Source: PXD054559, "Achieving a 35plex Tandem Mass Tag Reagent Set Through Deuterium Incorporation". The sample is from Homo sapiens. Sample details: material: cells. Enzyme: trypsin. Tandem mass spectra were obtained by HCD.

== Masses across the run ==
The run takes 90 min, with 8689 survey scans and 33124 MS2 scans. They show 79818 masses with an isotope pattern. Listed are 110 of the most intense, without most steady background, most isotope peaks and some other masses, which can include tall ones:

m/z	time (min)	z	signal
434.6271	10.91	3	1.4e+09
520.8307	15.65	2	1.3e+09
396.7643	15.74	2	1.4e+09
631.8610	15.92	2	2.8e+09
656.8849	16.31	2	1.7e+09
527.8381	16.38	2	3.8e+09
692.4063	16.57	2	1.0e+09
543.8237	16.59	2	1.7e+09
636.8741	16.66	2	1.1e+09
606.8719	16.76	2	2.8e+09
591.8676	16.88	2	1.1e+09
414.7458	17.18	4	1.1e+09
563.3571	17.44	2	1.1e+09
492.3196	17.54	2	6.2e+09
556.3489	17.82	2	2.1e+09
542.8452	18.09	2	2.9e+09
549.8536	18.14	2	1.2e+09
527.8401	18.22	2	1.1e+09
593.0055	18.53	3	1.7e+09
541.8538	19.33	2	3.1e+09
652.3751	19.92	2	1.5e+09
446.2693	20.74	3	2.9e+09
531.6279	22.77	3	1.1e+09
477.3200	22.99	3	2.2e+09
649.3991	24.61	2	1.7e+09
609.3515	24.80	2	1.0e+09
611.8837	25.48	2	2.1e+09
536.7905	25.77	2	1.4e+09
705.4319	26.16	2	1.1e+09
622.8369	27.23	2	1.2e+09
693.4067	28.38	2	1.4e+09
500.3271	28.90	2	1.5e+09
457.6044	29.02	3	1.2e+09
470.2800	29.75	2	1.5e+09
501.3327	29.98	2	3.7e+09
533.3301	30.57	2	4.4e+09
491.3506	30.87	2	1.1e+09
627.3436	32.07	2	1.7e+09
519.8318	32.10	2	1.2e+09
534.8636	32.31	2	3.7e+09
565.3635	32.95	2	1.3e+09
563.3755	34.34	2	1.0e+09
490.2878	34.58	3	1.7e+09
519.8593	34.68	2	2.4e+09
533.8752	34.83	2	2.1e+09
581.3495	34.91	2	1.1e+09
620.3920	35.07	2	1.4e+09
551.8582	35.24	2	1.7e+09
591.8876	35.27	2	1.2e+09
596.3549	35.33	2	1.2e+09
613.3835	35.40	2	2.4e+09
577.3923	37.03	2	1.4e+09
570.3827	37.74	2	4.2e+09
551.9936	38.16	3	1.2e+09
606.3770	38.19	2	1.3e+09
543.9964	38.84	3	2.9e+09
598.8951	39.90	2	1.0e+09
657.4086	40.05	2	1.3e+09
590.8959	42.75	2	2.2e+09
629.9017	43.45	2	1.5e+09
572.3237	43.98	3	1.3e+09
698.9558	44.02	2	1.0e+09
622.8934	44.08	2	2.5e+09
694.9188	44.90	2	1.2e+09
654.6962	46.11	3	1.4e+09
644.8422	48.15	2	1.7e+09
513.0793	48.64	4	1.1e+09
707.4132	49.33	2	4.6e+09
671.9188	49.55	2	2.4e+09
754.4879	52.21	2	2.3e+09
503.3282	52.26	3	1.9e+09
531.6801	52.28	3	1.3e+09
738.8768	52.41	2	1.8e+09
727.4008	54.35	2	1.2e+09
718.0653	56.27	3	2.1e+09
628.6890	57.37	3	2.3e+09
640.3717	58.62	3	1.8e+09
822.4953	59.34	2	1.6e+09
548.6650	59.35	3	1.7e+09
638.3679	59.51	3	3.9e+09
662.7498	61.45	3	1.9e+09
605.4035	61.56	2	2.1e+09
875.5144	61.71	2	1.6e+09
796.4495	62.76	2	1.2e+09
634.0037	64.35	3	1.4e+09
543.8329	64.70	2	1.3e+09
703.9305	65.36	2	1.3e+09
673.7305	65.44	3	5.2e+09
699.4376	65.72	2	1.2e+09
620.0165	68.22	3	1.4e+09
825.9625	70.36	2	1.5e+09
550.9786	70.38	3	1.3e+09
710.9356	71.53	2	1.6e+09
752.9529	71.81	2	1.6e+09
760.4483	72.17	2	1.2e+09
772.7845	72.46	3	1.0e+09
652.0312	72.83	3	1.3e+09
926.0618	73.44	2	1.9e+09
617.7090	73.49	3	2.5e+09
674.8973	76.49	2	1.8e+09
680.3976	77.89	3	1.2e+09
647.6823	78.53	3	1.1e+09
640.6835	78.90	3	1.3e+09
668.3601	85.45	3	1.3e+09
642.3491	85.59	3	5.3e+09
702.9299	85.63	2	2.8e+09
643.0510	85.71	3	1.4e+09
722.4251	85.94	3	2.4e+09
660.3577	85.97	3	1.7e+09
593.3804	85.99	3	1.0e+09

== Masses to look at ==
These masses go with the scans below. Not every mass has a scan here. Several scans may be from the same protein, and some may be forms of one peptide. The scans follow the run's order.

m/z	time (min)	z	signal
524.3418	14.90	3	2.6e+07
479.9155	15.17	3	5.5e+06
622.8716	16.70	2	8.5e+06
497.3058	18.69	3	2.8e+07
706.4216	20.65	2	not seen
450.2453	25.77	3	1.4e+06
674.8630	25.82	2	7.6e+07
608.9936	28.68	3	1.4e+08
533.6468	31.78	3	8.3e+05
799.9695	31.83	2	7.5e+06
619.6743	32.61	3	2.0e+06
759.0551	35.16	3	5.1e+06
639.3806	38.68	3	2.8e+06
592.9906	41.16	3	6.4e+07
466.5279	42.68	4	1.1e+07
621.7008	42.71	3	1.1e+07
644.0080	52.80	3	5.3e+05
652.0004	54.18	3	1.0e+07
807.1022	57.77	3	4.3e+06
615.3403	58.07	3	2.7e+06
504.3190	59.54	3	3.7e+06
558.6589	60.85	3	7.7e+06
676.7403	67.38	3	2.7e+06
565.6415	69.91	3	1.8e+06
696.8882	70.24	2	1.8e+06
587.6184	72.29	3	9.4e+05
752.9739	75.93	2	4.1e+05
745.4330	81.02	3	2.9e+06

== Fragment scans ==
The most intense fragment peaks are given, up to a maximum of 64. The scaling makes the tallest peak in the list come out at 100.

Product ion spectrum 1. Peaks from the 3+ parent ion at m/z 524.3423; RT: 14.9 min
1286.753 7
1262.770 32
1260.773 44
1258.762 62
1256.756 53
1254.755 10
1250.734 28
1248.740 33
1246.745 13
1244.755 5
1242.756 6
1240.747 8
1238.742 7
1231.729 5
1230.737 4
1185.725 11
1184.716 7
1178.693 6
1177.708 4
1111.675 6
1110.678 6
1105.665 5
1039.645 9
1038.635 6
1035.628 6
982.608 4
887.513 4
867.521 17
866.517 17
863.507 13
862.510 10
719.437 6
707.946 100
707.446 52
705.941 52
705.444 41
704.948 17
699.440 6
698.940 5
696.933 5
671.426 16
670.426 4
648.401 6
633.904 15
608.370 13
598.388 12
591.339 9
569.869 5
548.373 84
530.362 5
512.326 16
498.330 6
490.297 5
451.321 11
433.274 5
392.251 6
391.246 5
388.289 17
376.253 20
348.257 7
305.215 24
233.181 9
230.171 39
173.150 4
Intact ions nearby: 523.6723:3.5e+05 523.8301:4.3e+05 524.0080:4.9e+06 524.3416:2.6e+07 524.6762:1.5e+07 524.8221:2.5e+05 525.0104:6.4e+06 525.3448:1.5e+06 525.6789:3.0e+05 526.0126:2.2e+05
What each peak is: y1 (451.321) | y2 (548.373) | y6++ (598.388) | b1 (376.253) | b2 (433.274) | b3 (490.297) | b4 (591.339) | b5++ (512.326) | y2-H2O (530.362) | a1 (348.257) | cleaved tag (305.215)
Putative peptide: (+304.21)-AGGTK(+304.21)PK(+304.21) (0.99)
Source protein: Histone H1.2 (H1-2, P16403)

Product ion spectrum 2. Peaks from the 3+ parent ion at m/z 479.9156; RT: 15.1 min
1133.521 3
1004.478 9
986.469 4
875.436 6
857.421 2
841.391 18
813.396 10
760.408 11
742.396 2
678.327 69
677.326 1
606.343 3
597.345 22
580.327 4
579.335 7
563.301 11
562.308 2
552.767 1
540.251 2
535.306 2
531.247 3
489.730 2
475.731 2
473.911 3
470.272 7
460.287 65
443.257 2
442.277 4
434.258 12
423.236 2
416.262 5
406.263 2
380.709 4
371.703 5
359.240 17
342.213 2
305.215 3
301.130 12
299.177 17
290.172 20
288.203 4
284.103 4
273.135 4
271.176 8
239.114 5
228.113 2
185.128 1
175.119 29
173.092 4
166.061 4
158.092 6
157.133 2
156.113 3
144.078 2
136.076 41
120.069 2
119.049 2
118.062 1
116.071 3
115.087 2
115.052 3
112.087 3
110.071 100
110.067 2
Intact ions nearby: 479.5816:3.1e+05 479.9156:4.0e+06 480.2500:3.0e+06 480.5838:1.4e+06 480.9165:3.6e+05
What each peak is: y1 (175.119) | y2 (288.203) | y3 (359.240) | y4 (460.287) | y5 (597.345) | y5++ (299.177) | y6 (760.408) | y6++ (380.709) | y7 (875.436) | y8 (1004.478) | b1 (434.258) | b2 (563.301) | b3 (678.327) | b4 (841.391) | b5++ (489.730) | b6++ (540.251) | y1-NH3 (158.092) | y2-NH3 (271.176) | y3-NH3 (342.213) | y4-H2O (442.277) | y4-NH3 (443.257) | y5-H2O (579.335) | y5-H2O++ (290.172) | y6-H2O (742.396) | y6-H2O++ (371.703) | y7-H2O (857.421) | y8-H2O (986.469) | b6-H2O++ (531.247) | a1 (406.263) | a2 (535.306) | a4 (813.396) | precursor-H2O+++ (473.911) | int(AL-CO) (157.133) | int(TA) (173.092) | int(AL) (185.128) | int(HT) (239.114) | int(YH-CO) (273.135) | int(YH) (301.130) | int(HTAL) (423.236) | H immonium (110.071) | R-NH3 immonium (112.087) | Y immonium (136.076) | cleaved tag (305.215)
Putative peptide: (+304.21)-EEDYHTALR (0.99)
Source protein: FYVE and coiled-coil domain-containing protein 1 (FYCO1, Q9BQS8)

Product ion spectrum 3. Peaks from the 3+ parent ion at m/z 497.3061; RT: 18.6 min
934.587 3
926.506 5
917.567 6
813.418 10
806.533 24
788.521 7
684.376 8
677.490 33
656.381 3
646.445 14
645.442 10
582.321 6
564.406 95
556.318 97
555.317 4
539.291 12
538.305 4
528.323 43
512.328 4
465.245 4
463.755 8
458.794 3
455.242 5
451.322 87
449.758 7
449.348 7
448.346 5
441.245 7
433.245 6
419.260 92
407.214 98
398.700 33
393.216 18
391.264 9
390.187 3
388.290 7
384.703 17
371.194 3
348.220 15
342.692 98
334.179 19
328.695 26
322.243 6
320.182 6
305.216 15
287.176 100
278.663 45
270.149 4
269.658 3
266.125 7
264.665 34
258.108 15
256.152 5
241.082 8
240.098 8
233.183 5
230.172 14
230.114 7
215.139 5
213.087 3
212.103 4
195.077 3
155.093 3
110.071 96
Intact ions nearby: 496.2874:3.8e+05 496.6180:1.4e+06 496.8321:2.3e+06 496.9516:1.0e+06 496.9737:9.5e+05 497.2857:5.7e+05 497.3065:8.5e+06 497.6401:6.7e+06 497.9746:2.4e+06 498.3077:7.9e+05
What each peak is: y1 (451.322) | y2 (564.406) | y3 (677.490) | y4 (806.533) | y5 (934.587) | b1 (419.260) | b2 (556.318) | b2++ (278.663) | b3 (684.376) | b3++ (342.692) | b4 (813.418) | b4++ (407.214) | b5 (926.506) | b5++ (463.755) | y4-H2O (788.521) | y5-NH3 (917.567) | y5-H2O++ (458.794) | b2-H2O (538.305) | b2-NH3 (539.291) | b2-H2O++ (269.658) | b2-NH3++ (270.149) | b3-NH3++ (334.179) | b4-NH3++ (398.700) | b5-NH3++ (455.242) | a1 (391.264) | a2 (528.323) | a3 (656.381) | int(QE-CO) (230.114) | int(QE-H2O) (240.098) | int(QE) (258.108) | int(HQ) (266.125) | int(QEI) (371.194) | H immonium (110.071) | cleaved tag (305.216)
Putative peptide: (+304.21)-NHQEILK(+304.21) (0.99)
Source protein: RING finger protein 214 (RNF214, Q8ND24) (or a close relative)

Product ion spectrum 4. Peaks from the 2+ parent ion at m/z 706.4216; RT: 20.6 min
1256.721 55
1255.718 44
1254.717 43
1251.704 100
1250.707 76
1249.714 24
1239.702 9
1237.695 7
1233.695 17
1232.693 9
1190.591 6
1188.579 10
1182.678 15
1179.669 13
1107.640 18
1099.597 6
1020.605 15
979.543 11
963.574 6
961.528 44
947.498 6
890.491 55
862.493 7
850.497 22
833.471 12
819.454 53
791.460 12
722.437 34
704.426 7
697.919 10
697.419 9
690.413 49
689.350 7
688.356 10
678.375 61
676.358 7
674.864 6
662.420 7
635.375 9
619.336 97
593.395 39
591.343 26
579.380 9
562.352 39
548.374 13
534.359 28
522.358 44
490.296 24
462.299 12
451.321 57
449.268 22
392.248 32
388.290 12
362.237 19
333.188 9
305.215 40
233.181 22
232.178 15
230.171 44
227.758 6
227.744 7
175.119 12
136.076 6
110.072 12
What each peak is: y1 (451.321) | y2 (522.358) | y3 (593.395) | y4 (722.437) | y5 (850.497) | y6 (963.574) | y7 (1020.605) | b1 (392.248) | b2 (449.268) | b3 (562.352) | b4 (690.413) | b5 (819.454) | b6 (890.491) | b7 (961.528) | y4-H2O (704.426) | y5-NH3 (833.471) | a3 (534.359) | a4 (662.420) | a5 (791.460) | a6 (862.493) | precursor-H2O++ (697.419) | cleaved tag (305.215) | precursor-H2O++ 13C (697.919)
Putative peptide: (+304.21)-SGLQEAAK(+304.21) (0.99)
Source protein: A-kinase anchor protein 11 (AKAP11, Q9UKA4)

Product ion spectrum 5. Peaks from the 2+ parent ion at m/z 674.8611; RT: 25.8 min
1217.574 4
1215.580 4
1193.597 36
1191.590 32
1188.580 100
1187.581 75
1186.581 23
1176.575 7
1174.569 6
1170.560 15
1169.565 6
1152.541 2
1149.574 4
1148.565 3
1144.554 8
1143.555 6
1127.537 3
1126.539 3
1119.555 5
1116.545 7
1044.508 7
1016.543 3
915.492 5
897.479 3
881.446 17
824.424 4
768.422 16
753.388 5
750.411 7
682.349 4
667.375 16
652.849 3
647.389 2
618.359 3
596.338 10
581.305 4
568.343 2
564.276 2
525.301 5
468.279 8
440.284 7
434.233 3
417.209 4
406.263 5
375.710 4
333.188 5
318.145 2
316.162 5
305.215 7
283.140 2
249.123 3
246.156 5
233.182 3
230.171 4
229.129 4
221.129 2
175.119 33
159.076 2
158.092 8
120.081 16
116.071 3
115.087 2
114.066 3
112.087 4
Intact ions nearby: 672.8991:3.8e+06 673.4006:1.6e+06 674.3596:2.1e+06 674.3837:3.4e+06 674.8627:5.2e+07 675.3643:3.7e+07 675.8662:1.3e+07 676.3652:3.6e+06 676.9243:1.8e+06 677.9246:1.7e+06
What each peak is: y1 (175.119) | y2 (246.156) | y3 (333.188) | y4 (434.233) | y5 (581.305) | y6 (682.349) | y7 (753.388) | y8 (824.424) | y9 (881.446) | b1 (468.279) | b2 (525.301) | b3 (596.338) | b4 (667.375) | b5 (768.422) | b6 (915.492) | b7 (1016.543) | y1-NH3 (158.092) | y2-NH3 (229.129) | y3-NH3 (316.162) | y4-NH3 (417.209) | y5-NH3 (564.276) | b5-H2O (750.411) | b6-H2O (897.479) | a1 (440.284) | a3 (568.343) | R-NH3 immonium (112.087) | F immonium (120.081) | cleaved tag (305.215)
Putative peptide: (+304.21)-YGAATFTSAR (0.99)
Source protein: Alpha-2-macroglobulin (A2M, Q7SIH1, Bos taurus), a common contaminant

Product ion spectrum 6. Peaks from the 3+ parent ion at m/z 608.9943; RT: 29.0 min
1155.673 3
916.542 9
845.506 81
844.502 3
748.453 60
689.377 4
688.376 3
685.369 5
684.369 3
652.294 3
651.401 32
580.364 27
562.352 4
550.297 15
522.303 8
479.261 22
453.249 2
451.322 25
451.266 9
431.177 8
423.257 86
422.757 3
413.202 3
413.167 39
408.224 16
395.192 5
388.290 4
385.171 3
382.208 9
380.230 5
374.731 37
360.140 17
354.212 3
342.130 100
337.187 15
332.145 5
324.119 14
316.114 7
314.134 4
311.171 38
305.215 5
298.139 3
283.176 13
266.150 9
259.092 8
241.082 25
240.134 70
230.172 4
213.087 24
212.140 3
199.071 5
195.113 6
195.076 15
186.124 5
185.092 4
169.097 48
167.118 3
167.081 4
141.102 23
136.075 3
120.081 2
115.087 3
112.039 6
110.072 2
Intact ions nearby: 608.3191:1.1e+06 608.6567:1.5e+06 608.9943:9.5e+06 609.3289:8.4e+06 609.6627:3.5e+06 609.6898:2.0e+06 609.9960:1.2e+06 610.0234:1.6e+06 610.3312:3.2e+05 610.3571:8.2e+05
What each peak is: y1 (451.322) | y2 (580.364) | y3 (651.401) | y4 (748.453) | y4++ (374.731) | y5 (845.506) | y5++ (423.257) | y6 (916.542) | y9 (1155.673) | b2 (259.092) | b3 (360.140) | b4 (431.177) | y2-H2O (562.352) | b2-H2O (241.082) | b3-H2O (342.130) | b4-H2O (413.167) | b7-H2O (652.294) | a3 (332.145) | int(AP-CO) (141.102) | int(PP-CO) (167.118) | int(AP) (169.097) | int(PP) (195.113) | int(APA) (240.134) | int(APP) (266.150) | int(PAE) (298.139) | int(APAA) (311.171) | int(PAAP) (337.187) | int(PPAE) (395.192) | int(PAAPA) (408.224) | int(PAAPAA) (479.261) | cleaved tag (305.215)
Putative peptide: (+42.01)-SETAPAAPAAAPPAEK(+304.21) (0.99)
Source protein: Histone H1.2 (H1-2, P16403)

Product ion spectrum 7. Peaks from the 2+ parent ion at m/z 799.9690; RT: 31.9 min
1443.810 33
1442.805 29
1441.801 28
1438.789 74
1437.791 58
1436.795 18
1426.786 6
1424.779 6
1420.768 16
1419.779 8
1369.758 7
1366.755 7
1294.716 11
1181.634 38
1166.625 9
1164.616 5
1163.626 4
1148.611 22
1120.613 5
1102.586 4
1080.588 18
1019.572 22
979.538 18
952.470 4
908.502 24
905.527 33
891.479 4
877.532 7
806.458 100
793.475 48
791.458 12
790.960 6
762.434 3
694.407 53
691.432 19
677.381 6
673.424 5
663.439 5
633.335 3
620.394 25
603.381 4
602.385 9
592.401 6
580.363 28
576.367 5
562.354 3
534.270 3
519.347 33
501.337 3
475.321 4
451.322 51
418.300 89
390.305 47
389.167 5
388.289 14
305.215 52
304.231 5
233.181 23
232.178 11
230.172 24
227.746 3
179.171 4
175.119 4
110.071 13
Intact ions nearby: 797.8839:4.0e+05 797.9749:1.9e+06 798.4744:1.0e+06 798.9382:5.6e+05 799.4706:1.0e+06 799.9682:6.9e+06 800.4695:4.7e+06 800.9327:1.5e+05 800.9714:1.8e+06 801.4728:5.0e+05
What each peak is: y1 (451.322) | y2 (580.363) | y3 (694.407) | y4 (793.475) | y5 (908.502) | y6 (979.538) | y7 (1080.588) | y8 (1181.634) | b1 (418.300) | b2 (519.347) | b3 (620.394) | b4 (691.432) | b5 (806.458) | b6 (905.527) | b7 (1019.572) | b8 (1148.611) | y2-H2O (562.354) | y3-NH3 (677.381) | y5-NH3 (891.479) | y8-H2O (1163.626) | y8-NH3 (1164.616) | b2-H2O (501.337) | b3-H2O (602.385) | b4-H2O (673.424) | a1 (390.305) | a3 (592.401) | a4 (663.439) | a6 (877.532) | a8 (1120.613) | precursor-H2O++ (790.960) | precursor-NH3++ (791.458) | int(TTAD) (389.167) | cleaved tag (305.215)
Putative peptide: (+304.21)-ITTADVNEK(+304.21) (0.99)
Source protein: NF-X1-type zinc finger protein NFXL1 (NFXL1, Q6ZNB6)

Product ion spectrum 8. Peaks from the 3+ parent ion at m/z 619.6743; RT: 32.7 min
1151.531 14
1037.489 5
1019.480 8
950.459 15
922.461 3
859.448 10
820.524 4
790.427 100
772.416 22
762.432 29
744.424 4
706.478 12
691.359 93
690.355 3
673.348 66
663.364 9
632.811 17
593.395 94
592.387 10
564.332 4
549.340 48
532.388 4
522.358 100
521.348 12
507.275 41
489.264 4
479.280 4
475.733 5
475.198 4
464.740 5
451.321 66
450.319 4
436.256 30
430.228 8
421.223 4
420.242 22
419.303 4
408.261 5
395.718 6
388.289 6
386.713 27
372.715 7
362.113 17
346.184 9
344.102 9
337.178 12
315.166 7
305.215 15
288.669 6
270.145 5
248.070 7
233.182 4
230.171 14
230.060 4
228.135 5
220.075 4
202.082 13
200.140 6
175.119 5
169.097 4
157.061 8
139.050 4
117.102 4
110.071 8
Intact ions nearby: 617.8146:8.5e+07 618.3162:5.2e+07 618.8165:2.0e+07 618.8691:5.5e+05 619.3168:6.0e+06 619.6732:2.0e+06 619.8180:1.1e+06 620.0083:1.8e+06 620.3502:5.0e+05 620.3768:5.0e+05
What each peak is: y1 (451.321) | y2 (522.358) | y3 (593.395) | y4 (706.478) | y5 (820.524) | b1 (420.242) | b2 (507.275) | b4 (691.359) | b5 (790.427) | b6 (950.459) | b7 (1037.489) | b8 (1151.531) | b2-H2O (489.264) | b4-H2O (673.348) | b5-H2O (772.416) | b7-H2O (1019.480) | a2 (479.280) | a4 (663.364) | a5 (762.432) | a6 (922.461) | int(NL-CO) (200.140) | int(SN) (202.082) | int(C(+57.02)S-CO) (220.075) | int(NL) (228.135) | int(C(+57.02)S-H2O) (230.060) | int(C(+57.02)S) (248.070) | int(SNL) (315.166) | int(C(+57.02)SN-H2O) (344.102) | int(C(+57.02)SN) (362.113) | int(C(+57.02)SNL) (475.198) | cleaved tag (305.215)
Putative peptide: (+304.21)-DSPSVC(+57.02)SNLAAK(+304.21) (0.99)
Source protein: Zinc finger CCCH domain-containing protein 7B (ZC3H7B, Q9UGR2)

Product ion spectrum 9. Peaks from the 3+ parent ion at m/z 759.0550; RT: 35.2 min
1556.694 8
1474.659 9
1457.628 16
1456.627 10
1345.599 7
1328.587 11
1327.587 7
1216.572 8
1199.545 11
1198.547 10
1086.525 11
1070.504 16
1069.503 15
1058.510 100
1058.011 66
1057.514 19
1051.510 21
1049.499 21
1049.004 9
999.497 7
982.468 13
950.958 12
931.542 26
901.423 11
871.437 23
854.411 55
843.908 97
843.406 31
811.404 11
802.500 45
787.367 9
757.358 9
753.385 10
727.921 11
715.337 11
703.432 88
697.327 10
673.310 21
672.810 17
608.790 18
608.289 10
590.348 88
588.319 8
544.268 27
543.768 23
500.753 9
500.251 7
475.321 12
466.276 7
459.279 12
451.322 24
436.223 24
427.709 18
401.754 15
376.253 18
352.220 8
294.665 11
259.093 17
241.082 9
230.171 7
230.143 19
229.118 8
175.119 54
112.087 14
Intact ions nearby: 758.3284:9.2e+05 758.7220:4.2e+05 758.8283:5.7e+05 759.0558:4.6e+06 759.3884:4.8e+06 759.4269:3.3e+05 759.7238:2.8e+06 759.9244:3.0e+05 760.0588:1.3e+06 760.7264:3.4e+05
What each peak is: y1 (175.119) | y3 (459.279) | y3++ (230.143) | y4 (588.319) | y4++ (294.665) | y7 (871.437) | y7++ (436.223) | y9 (999.497) | y9++ (500.251) | y10 (1086.525) | y10++ (543.768) | y11++ (608.289) | y12++ (672.810) | y15++ (843.406) | b1 (376.253) | b2 (475.321) | b3 (590.348) | b4 (703.432) | b5 (802.500) | b6 (931.542) | y6-NH3 (757.358) | y7-NH3 (854.411) | y7-NH3++ (427.709) | y9-NH3 (982.468) | y10-NH3 (1069.503) | y11-NH3 (1198.547) | y12-NH3 (1327.587) | y13-NH3 (1456.627) | precursor-NH3+++ (753.385) | int(DL) (229.118) | int(EE-H2O) (241.082) | int(EE) (259.093) | int(PGEEQR) (697.327) | R-NH3 immonium (112.087) | y10++ 13C (544.268) | y12++ 13C (673.310) | y10-NH3 13C (1070.504) | y11-NH3 13C (1199.545) | y12-NH3 13C (1328.587) | y13-NH3 13C (1457.628)
Putative peptide: (+304.21)-AVDLVEEESGAPGEEQRR (0.99)
Source protein: Pre-mRNA-splicing factor ATP-dependent RNA helicase DHX16 (DHX16, O60231)

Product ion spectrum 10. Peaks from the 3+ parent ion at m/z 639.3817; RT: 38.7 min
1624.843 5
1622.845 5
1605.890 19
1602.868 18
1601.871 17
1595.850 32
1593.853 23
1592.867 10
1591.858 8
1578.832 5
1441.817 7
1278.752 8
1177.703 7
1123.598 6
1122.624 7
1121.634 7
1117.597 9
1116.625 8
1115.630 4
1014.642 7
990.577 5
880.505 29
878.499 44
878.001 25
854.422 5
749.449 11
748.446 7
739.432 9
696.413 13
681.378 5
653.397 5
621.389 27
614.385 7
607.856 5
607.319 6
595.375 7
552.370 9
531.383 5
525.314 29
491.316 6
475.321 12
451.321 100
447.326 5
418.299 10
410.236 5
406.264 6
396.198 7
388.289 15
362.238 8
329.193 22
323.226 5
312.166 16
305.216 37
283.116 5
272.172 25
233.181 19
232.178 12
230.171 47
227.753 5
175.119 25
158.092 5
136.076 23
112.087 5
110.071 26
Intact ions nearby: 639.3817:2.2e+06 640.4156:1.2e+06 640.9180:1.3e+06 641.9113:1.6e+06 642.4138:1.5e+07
What each peak is: y1 (175.119) | y3 (329.193) | y5 (525.314) | y7 (1014.642) | y8 (1177.703) | y9 (1278.752) | y10 (1441.817) | b1 (362.238) | b2 (475.321) | b4 (739.432) | b7++ (696.413) | y1-NH3 (158.092) | y3-NH3 (312.166) | a2 (447.326) | int(YGK(+304.21)) (653.397) | R-NH3 immonium (112.087) | Y immonium (136.076) | cleaved tag (305.216)
Putative peptide: (+304.21)-GLYTYGK(+304.21)PVPGR (0.99)
Source protein: Alpha-2-macroglobulin (A2M, Q7SIH1, Bos taurus), a common contaminant

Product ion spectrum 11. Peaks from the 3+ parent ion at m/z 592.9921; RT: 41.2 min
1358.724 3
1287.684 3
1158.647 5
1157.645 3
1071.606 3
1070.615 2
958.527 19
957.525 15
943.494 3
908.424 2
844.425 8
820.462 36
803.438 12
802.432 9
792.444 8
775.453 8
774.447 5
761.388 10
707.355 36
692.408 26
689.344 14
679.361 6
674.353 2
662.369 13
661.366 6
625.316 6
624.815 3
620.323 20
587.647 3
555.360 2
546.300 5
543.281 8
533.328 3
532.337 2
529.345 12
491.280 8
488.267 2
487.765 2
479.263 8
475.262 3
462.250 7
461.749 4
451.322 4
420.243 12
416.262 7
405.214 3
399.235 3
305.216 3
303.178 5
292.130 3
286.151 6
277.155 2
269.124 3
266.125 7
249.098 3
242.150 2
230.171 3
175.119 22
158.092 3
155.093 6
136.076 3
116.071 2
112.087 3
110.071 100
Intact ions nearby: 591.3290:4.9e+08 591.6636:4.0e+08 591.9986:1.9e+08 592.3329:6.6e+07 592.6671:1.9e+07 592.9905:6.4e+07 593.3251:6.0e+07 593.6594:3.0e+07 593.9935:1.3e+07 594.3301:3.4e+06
What each peak is: y1 (175.119) | y2 (303.178) | y3 (416.262) | y4 (529.345) | y5 (692.408) | y6 (820.462) | y7 (957.525) | y7++ (479.263) | y8 (1070.615) | y9 (1157.645) | y11++ (679.361) | b1 (420.243) | b2 (491.280) | b3 (620.323) | b4 (707.355) | b7++ (543.281) | b8++ (624.815) | y1-NH3 (158.092) | y2-NH3 (286.151) | y3-NH3 (399.235) | y6-NH3 (803.438) | b4-H2O (689.344) | b5-H2O (802.432) | int(LQ) (242.150) | int(HQ) (266.125) | int(YL) (277.155) | int(QY) (292.130) | int(QYL) (405.214) | H immonium (110.071) | R-NH3 immonium (112.087) | Y immonium (136.076) | cleaved tag (305.216)
Putative peptide: (+304.21)-DAESIHQYLLQR (0.99)
Source protein: Puromycin-sensitive aminopeptidase (NPEPPS, P55786)

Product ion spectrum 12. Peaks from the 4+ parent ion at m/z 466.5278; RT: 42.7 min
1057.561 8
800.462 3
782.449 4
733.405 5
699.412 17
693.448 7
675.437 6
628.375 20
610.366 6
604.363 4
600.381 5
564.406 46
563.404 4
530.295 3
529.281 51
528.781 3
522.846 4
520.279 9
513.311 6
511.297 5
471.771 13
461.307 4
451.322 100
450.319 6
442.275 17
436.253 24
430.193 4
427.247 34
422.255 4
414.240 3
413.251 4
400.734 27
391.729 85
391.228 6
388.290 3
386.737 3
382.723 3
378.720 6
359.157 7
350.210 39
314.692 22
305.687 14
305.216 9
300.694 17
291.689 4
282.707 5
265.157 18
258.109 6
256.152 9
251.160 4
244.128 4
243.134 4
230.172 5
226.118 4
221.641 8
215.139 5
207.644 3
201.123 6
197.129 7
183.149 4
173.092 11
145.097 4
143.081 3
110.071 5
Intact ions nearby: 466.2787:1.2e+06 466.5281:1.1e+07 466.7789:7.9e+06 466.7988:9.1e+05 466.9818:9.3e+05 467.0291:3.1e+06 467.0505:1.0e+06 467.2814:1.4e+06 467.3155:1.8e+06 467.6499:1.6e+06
What each peak is: y1 (451.322) | y2 (564.406) | y2++ (282.707) | y3 (693.448) | b1 (442.275) | b1++ (221.641) | b2++ (265.157) | b3 (628.375) | b3++ (314.692) | b4 (699.412) | b4++ (350.210) | b5 (800.462) | b5++ (400.734) | b6++ (436.253) | b7++ (471.771) | b8 (1057.561) | b8++ (529.281) | y3-H2O (675.437) | b2-H2O (511.297) | b2-H2O++ (256.152) | b3-H2O (610.366) | b3-H2O++ (305.687) | b5-H2O (782.449) | b5-H2O++ (391.729) | b6-H2O++ (427.247) | b8-H2O++ (520.279) | a3 (600.381) | int(AA) (143.081) | int(AT-CO) (145.097) | int(AT) (173.092) | int(LE-CO) (215.139) | int(ATA-H2O) (226.118) | int(LE) (243.134) | int(ATA) (244.128) | int(AAD) (258.109) | int(TAAD) (359.157) | H immonium (110.071) | cleaved tag (305.216)
Putative peptide: (+304.21)-HSVATAADLELK(+304.21) (0.99)
Source protein: Proteasome adapter and scaffold protein ECM29 (ECPAS, Q5VYK3)

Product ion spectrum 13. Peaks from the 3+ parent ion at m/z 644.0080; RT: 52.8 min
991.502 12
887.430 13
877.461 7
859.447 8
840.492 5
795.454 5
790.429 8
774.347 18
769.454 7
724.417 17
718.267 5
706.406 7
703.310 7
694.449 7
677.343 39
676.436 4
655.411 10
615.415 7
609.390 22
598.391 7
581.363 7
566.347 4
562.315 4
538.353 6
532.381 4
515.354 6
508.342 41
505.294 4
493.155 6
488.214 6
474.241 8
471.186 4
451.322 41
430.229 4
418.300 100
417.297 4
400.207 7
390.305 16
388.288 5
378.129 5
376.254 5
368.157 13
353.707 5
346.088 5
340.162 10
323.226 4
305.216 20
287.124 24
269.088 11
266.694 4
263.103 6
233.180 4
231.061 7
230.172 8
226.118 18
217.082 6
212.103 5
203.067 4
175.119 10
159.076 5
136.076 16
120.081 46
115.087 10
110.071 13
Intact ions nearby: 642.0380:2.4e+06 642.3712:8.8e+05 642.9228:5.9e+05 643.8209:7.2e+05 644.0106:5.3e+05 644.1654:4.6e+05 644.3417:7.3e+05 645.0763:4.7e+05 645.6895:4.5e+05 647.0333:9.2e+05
What each peak is: y1 (451.322) | y2 (508.342) | y3 (609.390) | y4 (724.417) | y5 (795.454) | b1 (418.300) | b2 (515.354) | y4-H2O (706.406) | y4-H2O++ (353.707) | a1 (390.305) | a3 (615.415) | int(TG) (159.076) | int(DD-CO) (203.067) | int(DT) (217.082) | int(PQ) (226.118) | int(DD) (231.061) | int(FD) (263.103) | int(DDD) (346.088) | int(FDD) (378.129) | int(PQFD) (488.214) | int(FDDD) (493.155) | int(PQFDDD) (718.267) | F immonium (120.081) | cleaved tag (305.216)
Putative peptide: (+304.21)-LPQFDDDADTGK(+304.21) (0.99)
Source protein: Zinc finger HIT domain-containing protein 1 (ZNHIT1, O43257)

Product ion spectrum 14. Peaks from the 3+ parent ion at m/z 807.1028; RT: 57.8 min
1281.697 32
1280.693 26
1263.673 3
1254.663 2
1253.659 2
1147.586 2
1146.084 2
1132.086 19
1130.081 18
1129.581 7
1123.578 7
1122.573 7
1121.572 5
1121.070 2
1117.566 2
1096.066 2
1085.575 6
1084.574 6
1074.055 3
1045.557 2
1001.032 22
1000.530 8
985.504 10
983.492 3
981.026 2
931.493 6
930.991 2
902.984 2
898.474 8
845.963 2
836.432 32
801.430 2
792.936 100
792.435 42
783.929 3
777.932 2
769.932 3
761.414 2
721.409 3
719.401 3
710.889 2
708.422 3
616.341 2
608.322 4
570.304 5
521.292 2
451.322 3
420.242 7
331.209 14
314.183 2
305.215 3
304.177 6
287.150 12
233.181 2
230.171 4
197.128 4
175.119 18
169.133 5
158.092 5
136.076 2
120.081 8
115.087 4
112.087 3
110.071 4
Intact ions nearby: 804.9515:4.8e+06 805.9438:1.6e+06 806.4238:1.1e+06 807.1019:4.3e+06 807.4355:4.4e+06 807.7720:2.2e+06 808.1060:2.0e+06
What each peak is: y1 (175.119) | y3 (331.209) | y6 (616.341) | y9 (898.474) | y10 (985.504) | y11 (1084.574) | y13 (1280.693) | y15++ (792.435) | y19++ (1000.530) | b1 (420.242) | b2 (521.292) | b3 (608.322) | b4 (721.409) | b5 (836.432) | b6 (983.492) | b7++ (570.304) | b11++ (761.414) | b15++ (930.991) | y1-NH3 (158.092) | y3-NH3 (314.183) | y13-NH3 (1263.673) | y15-NH3++ (783.929) | b7-NH3 (1122.573) | int(PV-CO) (169.133) | int(PV) (197.128) | int(FR) (304.177) | R-NH3 immonium (112.087) | F immonium (120.081) | cleaved tag (305.215) | y11 13C (1085.575) | b7-NH3 13C (1123.578) | y13 13C (1281.697)
Putative peptide: (+304.21)-DTSLDFRPVVSPANGVEGVR (0.99)
Source protein: RING finger protein 214 (RNF214, Q8ND24)

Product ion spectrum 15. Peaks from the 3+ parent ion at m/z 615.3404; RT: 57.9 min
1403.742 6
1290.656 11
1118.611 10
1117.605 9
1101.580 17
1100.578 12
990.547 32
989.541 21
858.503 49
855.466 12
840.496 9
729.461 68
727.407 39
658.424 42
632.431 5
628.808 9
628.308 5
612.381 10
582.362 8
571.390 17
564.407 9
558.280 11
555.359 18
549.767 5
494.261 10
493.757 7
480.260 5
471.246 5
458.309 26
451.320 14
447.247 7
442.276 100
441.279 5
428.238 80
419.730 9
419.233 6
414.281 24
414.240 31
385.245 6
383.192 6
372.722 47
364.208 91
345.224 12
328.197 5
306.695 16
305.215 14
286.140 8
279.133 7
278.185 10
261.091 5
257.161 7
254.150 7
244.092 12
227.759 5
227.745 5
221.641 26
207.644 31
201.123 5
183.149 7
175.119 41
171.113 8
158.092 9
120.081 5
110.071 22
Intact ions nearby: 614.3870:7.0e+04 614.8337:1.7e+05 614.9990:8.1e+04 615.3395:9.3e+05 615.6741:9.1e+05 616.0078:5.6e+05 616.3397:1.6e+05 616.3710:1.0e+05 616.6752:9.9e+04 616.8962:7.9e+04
What each peak is: y1 (175.119) | y3 (345.224) | y4 (458.309) | y5 (571.390) | y6 (658.424) | y7 (729.461) | y8 (858.503) | y9 (989.541) | y10 (1117.605) | b1 (442.276) | b1++ (221.641) | b2 (555.359) | b2++ (278.185) | b3 (612.381) | b3++ (306.695) | b4 (727.407) | b4++ (364.208) | b5 (855.466) | b5++ (428.238) | b6++ (493.757) | b7++ (558.280) | y1-NH3 (158.092) | y2-NH3 (257.161) | y3-NH3 (328.197) | y4-NH3 (441.279) | y8-H2O (840.496) | y10-NH3 (1100.578) | b5-H2O++ (419.233) | b5-NH3++ (419.730) | b7-NH3++ (549.767) | b9-H2O++ (628.308) | b9-NH3++ (628.808) | a1 (414.281) | int(LG) (171.113) | int(SL) (201.123) | int(DQ) (244.092) | int(ME) (261.091) | int(LGD) (286.140) | int(ASLL) (385.245) | H immonium (110.071) | cleaved tag (305.215) | y10 13C (1118.611)
Putative peptide: (+304.21)-HLGDQMEASLLAVR (0.99)
Source protein: FYVE and coiled-coil domain-containing protein 1 (FYCO1, Q9BQS8)

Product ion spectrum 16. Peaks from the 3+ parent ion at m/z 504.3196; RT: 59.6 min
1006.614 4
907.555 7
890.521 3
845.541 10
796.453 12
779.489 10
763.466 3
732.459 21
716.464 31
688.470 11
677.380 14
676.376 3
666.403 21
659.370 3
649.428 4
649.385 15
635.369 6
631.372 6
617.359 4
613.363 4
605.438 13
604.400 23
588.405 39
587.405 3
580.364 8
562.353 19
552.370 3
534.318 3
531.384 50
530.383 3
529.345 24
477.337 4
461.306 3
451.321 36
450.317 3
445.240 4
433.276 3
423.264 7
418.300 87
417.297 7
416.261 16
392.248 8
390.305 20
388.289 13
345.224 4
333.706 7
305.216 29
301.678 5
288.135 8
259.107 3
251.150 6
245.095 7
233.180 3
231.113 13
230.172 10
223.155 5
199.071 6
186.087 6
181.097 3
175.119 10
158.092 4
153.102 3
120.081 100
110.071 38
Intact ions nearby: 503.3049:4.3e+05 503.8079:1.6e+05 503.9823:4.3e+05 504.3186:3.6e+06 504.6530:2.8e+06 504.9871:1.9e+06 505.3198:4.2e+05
What each peak is: y1 (175.119) | y3 (345.224) | y4 (416.261) | y5 (529.345) | y6 (666.403) | y6++ (333.706) | y7 (779.489) | y8 (907.555) | y9 (1006.614) | b1 (392.248) | b3 (604.400) | b4 (732.459) | b5 (845.541) | y1-NH3 (158.092) | y8-NH3 (890.521) | a2 (477.337) | H immonium (110.071) | cleaved tag (305.216)
Putative peptide: (+304.21)-SLVQLHLAGLR (0.99)
Source protein: F-box/LRR-repeat protein 15 (FBXL15, Q9H469)

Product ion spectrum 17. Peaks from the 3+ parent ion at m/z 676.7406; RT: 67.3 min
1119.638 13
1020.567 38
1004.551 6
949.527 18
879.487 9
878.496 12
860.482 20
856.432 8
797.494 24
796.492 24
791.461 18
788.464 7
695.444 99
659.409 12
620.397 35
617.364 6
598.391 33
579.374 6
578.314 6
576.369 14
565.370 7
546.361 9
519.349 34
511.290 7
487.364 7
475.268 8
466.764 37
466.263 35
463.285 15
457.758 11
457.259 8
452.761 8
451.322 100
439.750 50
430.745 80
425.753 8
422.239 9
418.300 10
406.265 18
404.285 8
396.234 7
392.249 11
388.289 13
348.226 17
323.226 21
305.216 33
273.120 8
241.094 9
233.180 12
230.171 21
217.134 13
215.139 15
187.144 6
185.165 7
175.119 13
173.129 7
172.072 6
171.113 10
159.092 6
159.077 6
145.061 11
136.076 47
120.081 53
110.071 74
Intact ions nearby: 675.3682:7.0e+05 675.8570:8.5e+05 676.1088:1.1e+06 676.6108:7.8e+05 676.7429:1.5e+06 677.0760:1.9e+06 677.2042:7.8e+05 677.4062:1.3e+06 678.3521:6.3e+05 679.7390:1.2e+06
What each peak is: y1 (451.322) | y2 (598.391) | y3 (695.444) | y3++ (348.226) | y4 (796.492) | b1 (406.265) | b2 (519.349) | b3 (620.397) | b5 (791.461) | b6 (878.496) | b7 (949.527) | b8 (1020.567) | b9 (1119.638) | b4-H2O (659.409) | b6-H2O (860.482) | int(TG) (159.077) | int(AV) (171.113) | int(GN) (172.072) | int(IT-CO) (187.144) | int(IT) (215.139) | int(TGN) (273.120) | F immonium (120.081) | cleaved tag (305.216) | y4 13C (797.494)
Putative peptide: (+304.21)-TITGNSAAVITPFK(+304.21) (0.99)
Source protein: Nucleolar and spindle-associated protein 1 (NUSAP1, Q9BXS6)

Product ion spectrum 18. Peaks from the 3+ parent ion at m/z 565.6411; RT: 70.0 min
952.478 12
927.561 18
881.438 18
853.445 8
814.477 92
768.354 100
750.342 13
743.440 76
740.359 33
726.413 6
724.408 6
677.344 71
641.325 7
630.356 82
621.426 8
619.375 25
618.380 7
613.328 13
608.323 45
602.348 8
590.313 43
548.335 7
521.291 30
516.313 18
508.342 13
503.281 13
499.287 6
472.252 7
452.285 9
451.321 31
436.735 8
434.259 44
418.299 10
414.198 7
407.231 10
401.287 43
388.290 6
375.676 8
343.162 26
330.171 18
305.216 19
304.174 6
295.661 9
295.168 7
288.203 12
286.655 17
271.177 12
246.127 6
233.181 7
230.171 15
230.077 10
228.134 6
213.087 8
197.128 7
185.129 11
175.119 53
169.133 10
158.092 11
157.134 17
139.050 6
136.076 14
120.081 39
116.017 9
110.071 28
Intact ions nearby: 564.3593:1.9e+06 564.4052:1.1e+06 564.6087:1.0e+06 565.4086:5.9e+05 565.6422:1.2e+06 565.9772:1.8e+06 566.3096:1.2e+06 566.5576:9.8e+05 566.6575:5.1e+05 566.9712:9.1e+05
What each peak is: y1 (175.119) | y2 (288.203) | y3 (401.287) | y4 (516.313) | y5 (630.356) | y6 (743.440) | y7 (814.477) | y8 (927.561) | b1 (434.259) | b2 (521.291) | b3 (608.323) | b4 (768.354) | b5 (881.438) | b6 (952.478) | y1-NH3 (158.092) | y2-NH3 (271.177) | y4-NH3 (499.287) | y5-NH3 (613.328) | y6-NH3 (726.413) | b2-H2O (503.281) | b3-H2O (590.313) | b4-H2O (750.342) | a4 (740.359) | a5 (853.445) | int(LA-CO) (157.134) | int(LA) (185.129) | int(LN) (228.134) | int(ND) (230.077) | int(LND) (343.162) | int(ALND) (414.198) | cleaved tag (305.216)
Putative peptide: (+304.21)-ESSC(+57.02)LALNDLLR (0.99)
Source protein: Proteasome adapter and scaffold protein ECM29 (ECPAS, Q5VYK3)

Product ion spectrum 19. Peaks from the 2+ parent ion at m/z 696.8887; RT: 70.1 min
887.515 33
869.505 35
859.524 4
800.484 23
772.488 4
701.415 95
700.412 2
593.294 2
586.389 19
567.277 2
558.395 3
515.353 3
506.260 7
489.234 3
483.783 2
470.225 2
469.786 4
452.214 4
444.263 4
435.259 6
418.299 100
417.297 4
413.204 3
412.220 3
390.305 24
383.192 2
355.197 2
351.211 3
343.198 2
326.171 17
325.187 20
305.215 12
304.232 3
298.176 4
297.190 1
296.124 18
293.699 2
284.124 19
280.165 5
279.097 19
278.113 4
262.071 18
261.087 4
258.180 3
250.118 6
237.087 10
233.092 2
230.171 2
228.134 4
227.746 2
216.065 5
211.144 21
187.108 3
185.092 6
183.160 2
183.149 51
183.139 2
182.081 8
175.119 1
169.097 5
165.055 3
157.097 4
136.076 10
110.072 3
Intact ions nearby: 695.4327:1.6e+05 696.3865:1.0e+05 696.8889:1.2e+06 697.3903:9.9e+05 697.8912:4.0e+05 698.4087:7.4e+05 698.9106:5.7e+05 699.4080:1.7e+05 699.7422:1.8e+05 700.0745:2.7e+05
What each peak is: y1 (182.081) | y2 (296.124) | y4 (506.260) | y5 (593.294) | b1 (418.299) | b2 (515.353) | b3 (586.389) | b4 (701.415) | b5 (800.484) | b6 (887.515) | y2-H2O (278.113) | y2-NH3 (279.097) | y4-NH3 (489.234) | b6-H2O (869.505) | a1 (390.305) | a3 (558.395) | a5 (772.488) | a6 (859.524) | int(SP-CO) (157.097) | int(PA) (169.097) | int(PI-CO) (183.149) | int(SP) (185.092) | int(VS) (187.108) | int(PI) (211.144) | int(IN) (228.134) | int(SPI-H2O) (280.165) | int(PAD) (284.124) | int(SPI) (298.176) | int(PIN) (325.187) | int(PADV) (383.192) | int(SPIN) (412.220) | int(PADVS) (470.225) | int(PADVSP) (567.277) | Y immonium (136.076) | cleaved tag (305.215)
Putative peptide: (+304.21)-LPADVSPINY (0.99)
Source protein: Puromycin-sensitive aminopeptidase (NPEPPS, P55786)

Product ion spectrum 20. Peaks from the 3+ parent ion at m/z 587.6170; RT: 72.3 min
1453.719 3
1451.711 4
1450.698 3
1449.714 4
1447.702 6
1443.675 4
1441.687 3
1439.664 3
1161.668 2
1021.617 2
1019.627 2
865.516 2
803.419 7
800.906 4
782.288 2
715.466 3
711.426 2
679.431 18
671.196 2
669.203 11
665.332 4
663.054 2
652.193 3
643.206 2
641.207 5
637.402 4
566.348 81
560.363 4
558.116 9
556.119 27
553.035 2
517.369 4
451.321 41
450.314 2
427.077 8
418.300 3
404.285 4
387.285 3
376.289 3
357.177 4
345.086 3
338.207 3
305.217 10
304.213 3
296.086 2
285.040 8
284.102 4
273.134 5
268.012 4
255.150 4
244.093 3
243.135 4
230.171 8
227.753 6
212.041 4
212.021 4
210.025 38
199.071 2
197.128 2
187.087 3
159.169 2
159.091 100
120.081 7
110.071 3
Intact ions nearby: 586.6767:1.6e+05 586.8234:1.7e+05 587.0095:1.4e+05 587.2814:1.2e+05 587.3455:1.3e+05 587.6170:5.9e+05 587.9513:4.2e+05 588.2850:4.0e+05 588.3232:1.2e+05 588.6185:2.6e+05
What each peak is: none made
Putative peptide: unidentified

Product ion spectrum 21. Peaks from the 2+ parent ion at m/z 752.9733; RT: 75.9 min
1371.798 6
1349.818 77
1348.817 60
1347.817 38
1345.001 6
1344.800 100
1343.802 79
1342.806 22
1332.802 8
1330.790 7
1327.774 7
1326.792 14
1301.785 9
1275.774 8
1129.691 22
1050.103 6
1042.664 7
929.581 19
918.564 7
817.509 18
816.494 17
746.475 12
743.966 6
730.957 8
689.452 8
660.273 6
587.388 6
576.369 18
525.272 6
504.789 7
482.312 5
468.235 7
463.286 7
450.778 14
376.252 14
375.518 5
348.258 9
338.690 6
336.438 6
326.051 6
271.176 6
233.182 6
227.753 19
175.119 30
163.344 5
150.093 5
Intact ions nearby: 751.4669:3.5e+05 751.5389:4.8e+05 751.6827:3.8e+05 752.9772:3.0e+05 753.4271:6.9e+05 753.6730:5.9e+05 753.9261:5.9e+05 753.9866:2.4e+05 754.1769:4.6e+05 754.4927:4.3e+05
What each peak is: y1 (175.119) | y5 (587.388) | y8 (816.494) | y9 (929.581) | y10 (1042.664) | y11 (1129.691) | b1 (376.252) | b2 (463.286) | b3 (576.369) | b4 (689.452) | b5 (746.475) | b6 (817.509) | b7 (918.564) | y2-NH3 (271.176) | a1 (348.258) | precursor-H2O++ (743.966)
Putative peptide: (+304.21)-ASLLGATVTVLR (0.99)
Source protein: Integrator complex assembly factor BRAT1 (BRAT1, Q6PJG6)

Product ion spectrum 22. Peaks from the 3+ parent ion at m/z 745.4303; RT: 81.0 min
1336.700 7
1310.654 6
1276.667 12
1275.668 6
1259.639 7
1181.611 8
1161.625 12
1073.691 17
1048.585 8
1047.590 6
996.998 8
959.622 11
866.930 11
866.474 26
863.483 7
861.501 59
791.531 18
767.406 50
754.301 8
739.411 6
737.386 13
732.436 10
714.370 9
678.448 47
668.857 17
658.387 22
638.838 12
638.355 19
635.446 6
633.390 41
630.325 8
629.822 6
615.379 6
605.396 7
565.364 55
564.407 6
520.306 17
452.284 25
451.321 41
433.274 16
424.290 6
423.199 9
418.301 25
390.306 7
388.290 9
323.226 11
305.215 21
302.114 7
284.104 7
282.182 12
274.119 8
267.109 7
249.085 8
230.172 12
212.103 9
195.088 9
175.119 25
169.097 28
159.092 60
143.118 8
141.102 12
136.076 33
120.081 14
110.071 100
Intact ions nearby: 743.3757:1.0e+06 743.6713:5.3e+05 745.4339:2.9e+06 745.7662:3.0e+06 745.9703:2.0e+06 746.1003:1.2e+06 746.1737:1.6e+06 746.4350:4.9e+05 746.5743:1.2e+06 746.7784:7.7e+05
What each peak is: y1 (451.321) | y2 (565.364) | y3 (678.448) | y4 (791.531) | y6 (959.622) | b1 (433.274) | b2 (520.306) | b3 (633.390) | b5 (861.501) | b6 (1047.590) | b7 (1161.625) | b8 (1275.668) | b3-H2O (615.379) | a3 (605.396) | int(PAI) (282.182) | W immonium (159.092) | cleaved tag (305.215)
Putative peptide: (+304.21)-QSLIDWNNPAIINK(+304.21) (0.99)
Source protein: Proteasome adapter and scaffold protein ECM29 (ECPAS, Q5VYK3)

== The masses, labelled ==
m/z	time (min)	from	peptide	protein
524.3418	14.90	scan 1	(+304.21)-AGGTK(+304.21)PK(+304.21)	H1-2
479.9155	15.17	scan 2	(+304.21)-EEDYHTALR	FYCO1
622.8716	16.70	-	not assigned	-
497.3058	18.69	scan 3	(+304.21)-NHQEILK(+304.21)	RNF214 (or a close relative)
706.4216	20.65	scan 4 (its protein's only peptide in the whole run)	(+304.21)-SGLQEAAK(+304.21)	AKAP11 (rests on one peptide)
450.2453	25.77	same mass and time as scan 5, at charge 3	(+304.21)-YGAATFTSAR	A2M of Bos taurus, a contaminant
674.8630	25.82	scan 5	(+304.21)-YGAATFTSAR	A2M of Bos taurus, a contaminant
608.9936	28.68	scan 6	(+42.01)-SETAPAAPAAAPPAEK(+304.21)	H1-2
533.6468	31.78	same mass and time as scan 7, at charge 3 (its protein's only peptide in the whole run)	(+304.21)-ITTADVNEK(+304.21)	NFXL1 (rests on one peptide)
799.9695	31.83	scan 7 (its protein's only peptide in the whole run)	(+304.21)-ITTADVNEK(+304.21)	NFXL1 (rests on one peptide)
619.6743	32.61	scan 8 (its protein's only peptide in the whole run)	(+304.21)-DSPSVC(+57.02)SNLAAK(+304.21)	ZC3H7B (rests on one peptide)
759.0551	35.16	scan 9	(+304.21)-AVDLVEEESGAPGEEQRR	DHX16
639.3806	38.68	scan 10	(+304.21)-GLYTYGK(+304.21)PVPGR	A2M of Bos taurus, a contaminant
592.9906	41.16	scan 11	(+304.21)-DAESIHQYLLQR	NPEPPS
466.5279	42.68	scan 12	(+304.21)-HSVATAADLELK(+304.21)	ECPAS
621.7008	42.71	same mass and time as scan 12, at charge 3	(+304.21)-HSVATAADLELK(+304.21)	ECPAS
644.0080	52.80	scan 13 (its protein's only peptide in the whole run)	(+304.21)-LPQFDDDADTGK(+304.21)	ZNHIT1 (rests on one peptide)
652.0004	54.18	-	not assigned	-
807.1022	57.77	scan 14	(+304.21)-DTSLDFRPVVSPANGVEGVR	RNF214
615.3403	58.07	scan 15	(+304.21)-HLGDQMEASLLAVR	FYCO1
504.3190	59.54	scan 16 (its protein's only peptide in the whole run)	(+304.21)-SLVQLHLAGLR	FBXL15 (rests on one peptide)
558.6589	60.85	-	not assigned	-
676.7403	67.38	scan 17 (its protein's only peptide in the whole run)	(+304.21)-TITGNSAAVITPFK(+304.21)	NUSAP1 (rests on one peptide)
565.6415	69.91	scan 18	(+304.21)-ESSC(+57.02)LALNDLLR	ECPAS
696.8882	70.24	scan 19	(+304.21)-LPADVSPINY	NPEPPS
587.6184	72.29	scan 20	not assigned	-
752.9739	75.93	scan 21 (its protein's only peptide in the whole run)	(+304.21)-ASLLGATVTVLR	BRAT1 (rests on one peptide)
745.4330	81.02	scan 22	(+304.21)-QSLIDWNNPAIINK(+304.21)	ECPAS

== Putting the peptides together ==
- Scans 1 and 6: 2 peptides of Histone H1.2 (H1-2, P16403). These scans cover residues 2-17 and 123-129 of its 213 residues.
- Scans 2 and 15: 2 peptides of FYVE and coiled-coil domain-containing protein 1 (FYCO1, Q9BQS8). These scans cover residues 330-338 and 672-685 of its 1478 residues.
- Scans 3 and 14: 2 peptides of RING finger protein 214 (RNF214, Q8ND24). These scans cover residues 166-185 and 271-277 of its 703 residues. 1 of the peptides could also come from a close relative.
- Scans 5 and 10: 2 peptides of Alpha-2-macroglobulin (A2M, Q7SIH1, Bos taurus), a common contaminant. These scans cover residues 252-263 and 1301-1310 of its 1510 residues.
- Scans 11 and 19: 2 peptides of Puromycin-sensitive aminopeptidase (NPEPPS, P55786). These scans cover residues 54-63 and 901-912 of its 919 residues.
- Scans 12, 18 and 22: 3 peptides of Proteasome adapter and scaffold protein ECM29 (ECPAS, Q5VYK3). These scans cover residues 274-285, 288-301 and 1180-1191 of its 1845 residues.